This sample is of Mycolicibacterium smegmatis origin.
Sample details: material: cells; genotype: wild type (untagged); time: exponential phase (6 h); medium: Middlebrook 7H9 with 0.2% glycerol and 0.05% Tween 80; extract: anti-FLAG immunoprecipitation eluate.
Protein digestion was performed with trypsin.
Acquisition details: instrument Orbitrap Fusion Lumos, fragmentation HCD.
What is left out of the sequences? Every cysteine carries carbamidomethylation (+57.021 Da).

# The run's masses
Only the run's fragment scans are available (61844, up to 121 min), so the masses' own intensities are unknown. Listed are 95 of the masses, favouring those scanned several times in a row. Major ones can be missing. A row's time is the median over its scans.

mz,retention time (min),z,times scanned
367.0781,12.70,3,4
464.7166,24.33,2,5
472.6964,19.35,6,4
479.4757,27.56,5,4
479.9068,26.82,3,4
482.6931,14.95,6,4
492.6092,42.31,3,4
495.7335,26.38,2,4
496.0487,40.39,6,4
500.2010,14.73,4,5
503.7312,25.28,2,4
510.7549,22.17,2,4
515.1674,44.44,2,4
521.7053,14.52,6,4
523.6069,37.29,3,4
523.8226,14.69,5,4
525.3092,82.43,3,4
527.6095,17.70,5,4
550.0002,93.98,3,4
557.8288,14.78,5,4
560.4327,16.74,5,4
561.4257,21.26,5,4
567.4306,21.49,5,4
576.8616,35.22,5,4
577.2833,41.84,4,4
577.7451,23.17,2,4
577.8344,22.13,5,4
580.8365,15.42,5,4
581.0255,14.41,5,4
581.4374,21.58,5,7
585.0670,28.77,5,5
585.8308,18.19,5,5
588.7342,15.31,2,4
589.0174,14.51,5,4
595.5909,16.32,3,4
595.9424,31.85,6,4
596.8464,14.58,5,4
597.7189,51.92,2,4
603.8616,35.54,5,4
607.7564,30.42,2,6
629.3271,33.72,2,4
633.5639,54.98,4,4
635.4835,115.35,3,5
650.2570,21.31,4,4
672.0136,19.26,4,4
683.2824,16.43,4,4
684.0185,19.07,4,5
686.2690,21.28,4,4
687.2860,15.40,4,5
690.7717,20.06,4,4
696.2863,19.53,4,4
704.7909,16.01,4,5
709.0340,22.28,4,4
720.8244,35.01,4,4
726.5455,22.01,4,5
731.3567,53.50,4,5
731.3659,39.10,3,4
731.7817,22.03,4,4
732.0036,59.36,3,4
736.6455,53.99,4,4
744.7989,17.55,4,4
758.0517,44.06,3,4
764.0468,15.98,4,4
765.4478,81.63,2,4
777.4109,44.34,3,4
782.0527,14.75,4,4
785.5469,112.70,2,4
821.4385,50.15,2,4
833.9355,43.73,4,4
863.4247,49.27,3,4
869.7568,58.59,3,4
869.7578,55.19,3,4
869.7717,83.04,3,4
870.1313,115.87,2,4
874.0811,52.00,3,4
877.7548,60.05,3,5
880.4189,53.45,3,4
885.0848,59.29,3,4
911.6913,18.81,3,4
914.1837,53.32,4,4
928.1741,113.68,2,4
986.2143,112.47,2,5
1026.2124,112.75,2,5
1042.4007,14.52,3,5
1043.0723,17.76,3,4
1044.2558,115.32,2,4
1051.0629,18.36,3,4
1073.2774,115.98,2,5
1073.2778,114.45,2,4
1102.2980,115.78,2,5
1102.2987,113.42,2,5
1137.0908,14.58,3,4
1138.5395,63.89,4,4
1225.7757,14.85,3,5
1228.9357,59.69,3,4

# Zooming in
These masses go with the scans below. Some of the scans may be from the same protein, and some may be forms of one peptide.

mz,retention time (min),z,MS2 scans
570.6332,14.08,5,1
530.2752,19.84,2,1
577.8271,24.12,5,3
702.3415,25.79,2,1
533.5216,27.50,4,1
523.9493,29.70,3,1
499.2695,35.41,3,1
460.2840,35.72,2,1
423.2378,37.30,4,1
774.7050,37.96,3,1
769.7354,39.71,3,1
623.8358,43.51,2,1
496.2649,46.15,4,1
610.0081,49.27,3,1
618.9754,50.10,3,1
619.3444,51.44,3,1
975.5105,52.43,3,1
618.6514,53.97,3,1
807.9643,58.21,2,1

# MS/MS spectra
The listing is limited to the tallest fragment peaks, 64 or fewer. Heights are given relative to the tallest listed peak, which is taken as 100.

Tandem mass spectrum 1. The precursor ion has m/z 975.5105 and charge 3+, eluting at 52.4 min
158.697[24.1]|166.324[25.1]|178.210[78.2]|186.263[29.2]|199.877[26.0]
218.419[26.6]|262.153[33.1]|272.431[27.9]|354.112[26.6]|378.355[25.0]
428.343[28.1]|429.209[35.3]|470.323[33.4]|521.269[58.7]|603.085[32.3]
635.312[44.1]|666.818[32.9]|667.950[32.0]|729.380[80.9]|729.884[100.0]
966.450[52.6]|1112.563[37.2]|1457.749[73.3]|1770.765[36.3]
Marked peaks: 262.153: y(2) +SR; 635.312: y(5) +PFE; 966.450: y(8) +TTE; 1457.749: y(13); 729.380: y(13)++; 429.209: b(9)++; 521.269: b(11)++ +LA; 1112.563: b(12) +A; 729.884: y(13)++ 13C
Rank 1: NAGKTNAEALAAINQPPLAITTEPFESR [fairly confident, 90%]
Protein: cytochrome-c oxidase (ctaC, I7GD63)

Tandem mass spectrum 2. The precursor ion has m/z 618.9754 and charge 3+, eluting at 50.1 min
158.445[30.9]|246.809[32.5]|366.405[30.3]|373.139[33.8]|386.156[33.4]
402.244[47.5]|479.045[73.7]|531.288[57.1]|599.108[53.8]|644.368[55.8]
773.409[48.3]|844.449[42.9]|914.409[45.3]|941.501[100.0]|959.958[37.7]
Marked peaks: 402.244: y(3) +VQR; 531.288: y(4) +E; 644.368: y(5) +L; 773.409: y(6) +E; 844.449: y(7) +A; 941.501: y(8) +P; 914.409: b(8)
Rank 1: FGWDTHGLPAELEVQR [fairly confident, 90%]
Protein: Isoleucine--tRNA ligase (ileS, A0QX46)

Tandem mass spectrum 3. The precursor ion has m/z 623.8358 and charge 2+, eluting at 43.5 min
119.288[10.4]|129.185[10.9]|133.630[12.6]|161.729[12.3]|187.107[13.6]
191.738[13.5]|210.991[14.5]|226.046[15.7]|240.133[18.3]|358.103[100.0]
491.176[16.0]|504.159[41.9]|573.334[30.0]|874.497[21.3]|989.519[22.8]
Marked peaks: 573.334: y(5); 874.497: y(8) +TTV; 989.519: y(9) +D; 187.107: b(2) +VS; 240.133: b(3)-H2O
Rank 1: VSADTTVGDLLR [fairly confident, 90%]
Protein: Linear gramicidin synthetase subunit D (mps2, Q3L891)

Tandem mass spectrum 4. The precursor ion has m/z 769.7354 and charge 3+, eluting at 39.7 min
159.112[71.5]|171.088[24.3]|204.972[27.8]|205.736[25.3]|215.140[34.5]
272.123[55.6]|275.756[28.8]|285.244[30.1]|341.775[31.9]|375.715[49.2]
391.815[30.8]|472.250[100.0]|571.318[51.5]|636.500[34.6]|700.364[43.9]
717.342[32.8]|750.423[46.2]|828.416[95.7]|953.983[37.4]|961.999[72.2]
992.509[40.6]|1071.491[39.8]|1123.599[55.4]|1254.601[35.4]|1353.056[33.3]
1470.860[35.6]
Marked peaks: 472.250: y(4); 571.318: y(5) +V; 700.364: y(6) +E; 828.416: y(8) +GA; 1071.491: y(10) +NE; 961.999: y(18)++; 272.123: b(3) +AAE; 1123.599: b(11)
Rank 1: AAELPVREVTGLNEGAEVPEAR [fairly confident, 90%]
Protein: Hydrolase (MSMEG_6112, A0R595)

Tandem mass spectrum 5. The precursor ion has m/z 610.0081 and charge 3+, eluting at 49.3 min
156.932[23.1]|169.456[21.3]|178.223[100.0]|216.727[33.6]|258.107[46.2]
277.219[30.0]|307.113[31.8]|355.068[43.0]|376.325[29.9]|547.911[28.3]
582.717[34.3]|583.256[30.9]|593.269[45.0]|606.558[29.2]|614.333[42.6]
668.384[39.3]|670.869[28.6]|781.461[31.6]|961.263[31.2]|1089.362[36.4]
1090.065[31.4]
Marked peaks: 668.384: y(6); 781.461: y(7) +L; 614.333: y(12)++; 670.869: y(13)++ +I; 258.107: b(3)-H2O
Rank 1: STSLVIGANGFLGSHVLR [tentative, 60%]
Protein: NAD-dependent epimerase/dehydratase (MSMEI_6302, I7FUY2), if the peptide is right

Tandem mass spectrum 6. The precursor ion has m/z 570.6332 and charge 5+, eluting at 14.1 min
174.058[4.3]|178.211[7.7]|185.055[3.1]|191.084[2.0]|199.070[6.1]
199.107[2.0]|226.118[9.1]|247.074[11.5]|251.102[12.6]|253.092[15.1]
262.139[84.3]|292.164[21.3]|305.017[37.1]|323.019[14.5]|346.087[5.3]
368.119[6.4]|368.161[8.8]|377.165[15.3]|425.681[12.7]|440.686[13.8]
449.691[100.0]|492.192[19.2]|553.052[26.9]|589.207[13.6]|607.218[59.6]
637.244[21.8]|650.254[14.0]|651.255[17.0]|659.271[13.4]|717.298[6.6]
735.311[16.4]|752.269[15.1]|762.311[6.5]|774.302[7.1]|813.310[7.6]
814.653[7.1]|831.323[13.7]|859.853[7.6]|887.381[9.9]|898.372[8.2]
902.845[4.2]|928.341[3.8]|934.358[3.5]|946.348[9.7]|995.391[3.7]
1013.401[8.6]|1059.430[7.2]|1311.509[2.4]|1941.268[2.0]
Marked peaks: nothing assigned
Rank 1: no confident match

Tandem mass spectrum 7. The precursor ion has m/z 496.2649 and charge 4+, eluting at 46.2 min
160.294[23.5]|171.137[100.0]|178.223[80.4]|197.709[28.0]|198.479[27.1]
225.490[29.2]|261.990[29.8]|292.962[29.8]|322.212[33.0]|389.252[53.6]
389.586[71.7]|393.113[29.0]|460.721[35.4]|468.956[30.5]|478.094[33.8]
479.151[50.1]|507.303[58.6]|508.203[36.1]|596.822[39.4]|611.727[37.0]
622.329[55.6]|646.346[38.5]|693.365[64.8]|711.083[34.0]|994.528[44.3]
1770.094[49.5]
Marked peaks: 507.303: y(4); 622.329: y(5) +D; 693.365: y(6) +A; 596.822: y(11)++; 646.346: y(12)++ +V
Rank 1: NGIDYKVADLSLADFGRK [fairly confident, 90%]
Protein: Adenosylhomocysteinase (ahcY, A4ZHR8)

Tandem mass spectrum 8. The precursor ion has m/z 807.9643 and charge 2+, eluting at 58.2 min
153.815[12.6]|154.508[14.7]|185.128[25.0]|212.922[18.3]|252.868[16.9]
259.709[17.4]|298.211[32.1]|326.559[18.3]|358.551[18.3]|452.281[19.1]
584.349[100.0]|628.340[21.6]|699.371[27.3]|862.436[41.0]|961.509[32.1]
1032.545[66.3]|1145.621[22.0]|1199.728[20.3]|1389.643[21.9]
Marked peaks: 584.349: y(5); 699.371: y(6) +D; 862.436: y(7) +Y; 961.509: y(8) +V; 1032.545: y(9) +A; 1145.621: y(10) +L; 185.128: b(2) +IA; 298.211: b(3) +L; 452.281: b(5)-H2O
Rank 1: IALATLAVYDPQALR [confident, 99%]
Protein: Holliday junction branch migration complex subunit RuvA (ruvA, A0QWH5)

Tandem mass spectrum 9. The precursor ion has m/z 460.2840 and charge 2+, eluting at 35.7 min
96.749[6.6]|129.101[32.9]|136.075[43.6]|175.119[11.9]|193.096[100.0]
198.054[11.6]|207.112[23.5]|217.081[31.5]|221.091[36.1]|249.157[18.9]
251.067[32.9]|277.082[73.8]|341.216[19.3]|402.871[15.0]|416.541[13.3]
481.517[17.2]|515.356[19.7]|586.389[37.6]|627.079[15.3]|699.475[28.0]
Marked peaks: 515.356: y(5); 586.389: y(6) +A; 699.475: y(7) +L; 221.091: b(2) +GY; 129.101: y(1)-H2O; 193.096: a(2); 341.216: internal AVAV; 136.075: imm(Y)
Rank 1: GYLAVAVVK [fairly confident, 85%]
Protein: Serotransferrin (TF, Q29443, Bos taurus), a common contaminant

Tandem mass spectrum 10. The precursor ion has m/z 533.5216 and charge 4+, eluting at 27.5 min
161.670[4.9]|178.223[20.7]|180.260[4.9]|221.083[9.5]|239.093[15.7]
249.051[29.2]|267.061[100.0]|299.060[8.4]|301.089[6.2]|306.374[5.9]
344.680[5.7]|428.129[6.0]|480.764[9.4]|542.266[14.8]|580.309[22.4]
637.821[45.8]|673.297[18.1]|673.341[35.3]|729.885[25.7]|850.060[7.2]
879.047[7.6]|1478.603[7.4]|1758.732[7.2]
Marked peaks: 480.764: y(8)++; 580.309: y(10)++ +AQ; 637.821: y(11)++ +D; 673.341: y(12)++ +A; 729.885: y(13)++ +L; 542.266: b(5); 673.297: b(6) +M
Rank 1: QRADAMLADAQTRSEAQLR [fairly confident, 90%]
Protein: Cell wall synthesis protein Wag31 (wag31, A0R006)

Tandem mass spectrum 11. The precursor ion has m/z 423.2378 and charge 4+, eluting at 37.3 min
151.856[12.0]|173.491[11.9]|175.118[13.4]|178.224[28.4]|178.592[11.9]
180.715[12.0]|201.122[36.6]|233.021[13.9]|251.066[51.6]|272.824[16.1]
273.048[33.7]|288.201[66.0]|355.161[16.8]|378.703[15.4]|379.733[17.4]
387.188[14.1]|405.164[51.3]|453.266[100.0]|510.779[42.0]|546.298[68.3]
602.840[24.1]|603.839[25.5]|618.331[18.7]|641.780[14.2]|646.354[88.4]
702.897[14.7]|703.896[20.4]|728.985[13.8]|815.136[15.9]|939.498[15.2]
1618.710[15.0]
Marked peaks: 175.118: y(1) +R; 288.201: y(2) +I; 379.733: y(6)++; 453.266: y(7)++ +F; 510.779: y(8)++ +D; 546.298: y(9)++ +A; 602.840: y(10)++ +L; 646.354: y(11)++ +S; 702.897: y(12)++ +L; 201.122: internal LS; 387.188: internal ADLS
Rank 1: VADLSLADFGRKEIR [confident, 99%]
Protein: Adenosylhomocysteinase (ahcY, A4ZHR8)

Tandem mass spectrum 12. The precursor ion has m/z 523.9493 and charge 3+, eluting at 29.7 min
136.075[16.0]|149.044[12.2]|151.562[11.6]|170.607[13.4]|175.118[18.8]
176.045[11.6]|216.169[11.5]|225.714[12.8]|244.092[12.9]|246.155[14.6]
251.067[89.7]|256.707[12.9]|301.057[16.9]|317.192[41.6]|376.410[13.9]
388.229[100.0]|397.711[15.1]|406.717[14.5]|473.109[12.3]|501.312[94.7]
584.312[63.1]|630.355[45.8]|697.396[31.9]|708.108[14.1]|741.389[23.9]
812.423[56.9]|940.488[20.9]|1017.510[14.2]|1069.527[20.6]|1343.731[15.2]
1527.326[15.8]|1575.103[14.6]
Marked peaks: 175.118: y(1) +R; 246.155: y(2) +A; 317.192: y(3) +A; 388.229: y(4) +A; 501.312: y(5) +L; 630.355: y(6) +E; 584.312: b(5); 697.396: b(6) +L; 812.423: b(7) +D; 406.717: b(7)++; 940.488: b(8) +Q; 1069.527: b(9) +E; 741.389: y(7)-NH3; 397.711: b(7)-H2O++; 244.092: internal DQ
Rank 1: QRVAELDQELAAAR [confident, 99%]
Protein: Cell wall synthesis protein Wag31 (wag31, A0R006)

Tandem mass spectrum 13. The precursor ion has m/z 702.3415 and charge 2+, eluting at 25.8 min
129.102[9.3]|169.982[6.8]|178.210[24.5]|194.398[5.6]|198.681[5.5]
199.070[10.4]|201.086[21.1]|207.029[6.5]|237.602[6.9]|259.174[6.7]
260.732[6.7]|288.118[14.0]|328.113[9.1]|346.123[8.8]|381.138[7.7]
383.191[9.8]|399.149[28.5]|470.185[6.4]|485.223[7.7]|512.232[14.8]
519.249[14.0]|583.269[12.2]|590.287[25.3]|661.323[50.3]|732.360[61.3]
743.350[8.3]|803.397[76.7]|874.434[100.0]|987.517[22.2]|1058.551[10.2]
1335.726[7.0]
Marked peaks: 519.249: y(5); 590.287: y(6) +A; 661.323: y(7) +A; 732.360: y(8) +A; 803.397: y(9) +A; 874.434: y(10) +A; 987.517: y(11) +L; 1058.551: y(12) +A; 346.123: b(3) +ESE; 743.350: b(8); 199.070: b(2)-H2O; 328.113: b(3)-H2O; 399.149: b(4)-H2O; 512.232: b(5)-H2O; 583.269: b(6)-H2O; 201.086: internal EA; 288.118: internal SEA
Rank 1: ESEALAAAAAREGSA [confident, 99%]
Protein: Small ribosomal subunit protein uS5 (rpsE, A0QSG6)

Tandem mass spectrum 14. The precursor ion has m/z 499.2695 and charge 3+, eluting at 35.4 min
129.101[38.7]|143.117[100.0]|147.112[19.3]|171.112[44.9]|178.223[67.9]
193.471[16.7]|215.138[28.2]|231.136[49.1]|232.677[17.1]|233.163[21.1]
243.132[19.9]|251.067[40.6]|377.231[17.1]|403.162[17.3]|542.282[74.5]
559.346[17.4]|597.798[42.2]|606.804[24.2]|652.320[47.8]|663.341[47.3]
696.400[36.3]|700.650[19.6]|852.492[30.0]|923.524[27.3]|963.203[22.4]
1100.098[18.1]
Marked peaks: 147.112: y(1) +K; 559.346: y(5); 696.400: y(6) +H; 852.492: y(8) +GV; 923.524: y(9) +A; 542.282: y(10)++ +C; 606.804: y(11)++ +E; 663.341: y(12)++ +L; 171.112: b(2) +AV; 129.101: y(1)-H2O; 597.798: y(11)-H2O++; 143.117: a(2); 215.138: internal LE-CO; 243.132: internal LE; 403.162: internal LEC
Rank 1: AVLECAGVHDILAK [confident, 99%]
Protein: Small ribosomal subunit protein uS5 (rpsE, A0QSG6)

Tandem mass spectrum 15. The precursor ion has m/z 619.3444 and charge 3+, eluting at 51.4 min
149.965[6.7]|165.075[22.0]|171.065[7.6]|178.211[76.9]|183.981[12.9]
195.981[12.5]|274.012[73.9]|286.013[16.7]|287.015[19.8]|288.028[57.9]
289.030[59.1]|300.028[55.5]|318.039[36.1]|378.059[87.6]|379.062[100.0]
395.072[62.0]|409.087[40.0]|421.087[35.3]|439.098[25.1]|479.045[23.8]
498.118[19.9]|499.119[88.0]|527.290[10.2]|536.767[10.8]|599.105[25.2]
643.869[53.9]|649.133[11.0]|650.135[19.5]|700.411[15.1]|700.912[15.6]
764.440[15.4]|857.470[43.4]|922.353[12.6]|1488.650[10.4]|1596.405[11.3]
Marked peaks: 527.290: y(5); 643.869: y(11)++; 700.411: y(12)++ +I; 764.440: y(13)++ +Q; 857.470: y(15)++ +GE; 700.912: y(12)++ 13C
Rank 1: AAGEQIPFIRFVPRTPG [fairly confident, 90%]
Protein: Deazaflavin-dependent nitroreductase family protein (MSMEI_1937, I7FI08)

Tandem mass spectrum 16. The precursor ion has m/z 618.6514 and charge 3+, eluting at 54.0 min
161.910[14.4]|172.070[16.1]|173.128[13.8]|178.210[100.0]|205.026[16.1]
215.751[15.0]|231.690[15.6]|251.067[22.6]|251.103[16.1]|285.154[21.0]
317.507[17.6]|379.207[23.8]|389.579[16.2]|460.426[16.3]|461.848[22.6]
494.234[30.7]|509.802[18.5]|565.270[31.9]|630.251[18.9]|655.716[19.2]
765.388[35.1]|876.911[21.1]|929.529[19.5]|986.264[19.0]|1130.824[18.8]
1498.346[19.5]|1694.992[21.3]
Relative to scan 7, this peptide measures about 128.10 Da lighter. Moved by the same mass: scan 7's y(4) to 379.207 (y(3) here), y(5) to 494.234 (y(4) here), y(6) to 565.270 (y(5) here).
Marked peaks: 379.207: y(3) +FGR; 494.234: y(4) +D; 565.270: y(5) +A; 765.388: y(7) +SL; 172.070: b(2) +NG; 285.154: b(3) +I
Rank 1: NGIDYKVADLSLADFGR [fairly confident, 90%]
Protein: Adenosylhomocysteinase (ahcY, A4ZHR8)

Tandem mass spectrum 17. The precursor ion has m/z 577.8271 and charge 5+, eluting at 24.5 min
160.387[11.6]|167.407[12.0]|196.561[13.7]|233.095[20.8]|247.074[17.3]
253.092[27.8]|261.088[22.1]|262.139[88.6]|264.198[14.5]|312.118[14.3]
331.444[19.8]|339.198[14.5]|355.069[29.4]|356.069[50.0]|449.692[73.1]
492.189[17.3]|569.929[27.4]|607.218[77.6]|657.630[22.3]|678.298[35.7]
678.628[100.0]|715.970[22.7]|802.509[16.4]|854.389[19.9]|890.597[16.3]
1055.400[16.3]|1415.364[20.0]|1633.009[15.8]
Marked peaks: nothing assigned
Rank 1: none found

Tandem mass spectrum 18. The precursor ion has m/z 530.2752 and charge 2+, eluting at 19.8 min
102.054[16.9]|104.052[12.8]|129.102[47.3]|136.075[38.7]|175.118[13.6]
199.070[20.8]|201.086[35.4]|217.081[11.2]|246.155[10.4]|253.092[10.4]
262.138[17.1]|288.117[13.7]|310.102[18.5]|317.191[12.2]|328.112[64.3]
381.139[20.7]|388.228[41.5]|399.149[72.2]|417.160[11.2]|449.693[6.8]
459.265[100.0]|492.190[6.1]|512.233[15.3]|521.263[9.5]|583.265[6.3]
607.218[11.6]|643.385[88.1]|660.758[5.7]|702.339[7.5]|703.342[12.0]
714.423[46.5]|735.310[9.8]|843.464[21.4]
Against scan 13, the neutral mass is about 344.13 Da lighter. Shifted by that mass: that scan's y(5) to 175.118 (y(1) here), y(6) to 246.155 (y(2) here), y(7) to 317.191 (y(3) here), y(8) to 388.228 (y(4) here), y(9) to 459.265 (y(5) here).
Marked peaks: 175.118: y(1) +R; 246.155: y(2) +A; 317.191: y(3) +A; 388.228: y(4) +A; 459.265: y(5) +A; 643.385: y(7) +LA; 714.423: y(8) +A; 843.464: y(9) +E; 217.081: b(2) +ES; 417.160: b(4) +EA; 199.070: b(2)-H2O; 328.112: b(3)-H2O; 399.149: b(4)-H2O; 512.233: b(5)-H2O; 583.265: b(6)-H2O; 102.054: a(1); 521.263: precursor-H2O++; 201.086: internal EA; 288.117: internal SEA
Rank 1: ESEALAAAAAR [confident, 99%]
Protein: Small ribosomal subunit protein uS5 (rpsE, A0QSG6)

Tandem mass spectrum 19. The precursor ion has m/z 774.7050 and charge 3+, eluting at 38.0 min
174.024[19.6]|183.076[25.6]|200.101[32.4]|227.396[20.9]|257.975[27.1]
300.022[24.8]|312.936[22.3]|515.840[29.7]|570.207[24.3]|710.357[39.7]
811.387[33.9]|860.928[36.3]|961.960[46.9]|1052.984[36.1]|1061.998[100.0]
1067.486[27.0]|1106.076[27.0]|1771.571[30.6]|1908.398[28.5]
Marked peaks: 710.357: y(13)++; 811.387: y(15)++ +SD; 860.928: y(16)++ +V; 961.960: y(18)++ +AM; 1061.998: y(20)++ +AE; 200.101: b(2) +AQ; 1052.984: y(20)-H2O++; 183.076: b(2)-NH3
Rank 1: AQAEAMVSDARQTAETTVSEAR [tentative, 60%]
Protein: Cell wall synthesis protein Wag31 (wag31, A0R006), if the peptide is right

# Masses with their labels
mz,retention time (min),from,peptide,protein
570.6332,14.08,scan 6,unknown,-
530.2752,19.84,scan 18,ESEALAAAAAR,rpsE
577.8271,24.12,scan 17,unknown,-
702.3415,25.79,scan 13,ESEALAAAAAREGSA,rpsE
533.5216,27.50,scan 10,QRADAMLADAQTRSEAQLR,wag31
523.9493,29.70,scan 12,QRVAELDQELAAAR,wag31
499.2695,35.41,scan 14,AVLECAGVHDILAK,rpsE
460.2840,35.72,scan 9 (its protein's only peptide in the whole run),GYLAVAVVK,"TF of Bos taurus, a contaminant (rests on one peptide)"
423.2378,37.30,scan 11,VADLSLADFGRKEIR,ahcY
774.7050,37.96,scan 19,AQAEAMVSDARQTAETTVSEAR (uncertain),"wag31, if the peptide is right"
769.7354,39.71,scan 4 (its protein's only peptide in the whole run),AAELPVREVTGLNEGAEVPEAR,Hydrolase (A0R595) (rests on one peptide)
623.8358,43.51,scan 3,VSADTTVGDLLR,mps2
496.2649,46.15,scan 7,NGIDYKVADLSLADFGRK,ahcY
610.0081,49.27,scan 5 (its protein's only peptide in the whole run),STSLVIGANGFLGSHVLR (uncertain),"NAD-dependent epimerase/dehydratase (I7FUY2), if the peptide is right (rests on one peptide)"
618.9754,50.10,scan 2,FGWDTHGLPAELEVQR,ileS
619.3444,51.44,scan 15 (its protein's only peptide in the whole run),AAGEQIPFIRFVPRTPG,Deazaflavin-dependent nitroreductase family protein (I7FI08) (rests on one peptide)
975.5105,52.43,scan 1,NAGKTNAEALAAINQPPLAITTEPFESR,ctaC
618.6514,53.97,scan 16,NGIDYKVADLSLADFGR,ahcY
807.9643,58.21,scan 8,IALATLAVYDPQALR,ruvA

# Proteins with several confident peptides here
- Scans 7, 11 and 16: 3 peptides of Adenosylhomocysteinase (ahcY, A4ZHR8). These scans cover residues 10-30 of its 485 residues.
- Scans 10 and 12: 2 peptides of Cell wall synthesis protein Wag31 (wag31, A0R006). These scans cover residues 51-64 and 166-184 of its 272 residues. Scan 19 may belong here too.
- Scans 13, 14 and 18: 3 peptides of Small ribosomal subunit protein uS5 (rpsE, A0QSG6). These scans cover residues 138-151 and 200-214 of its 214 residues.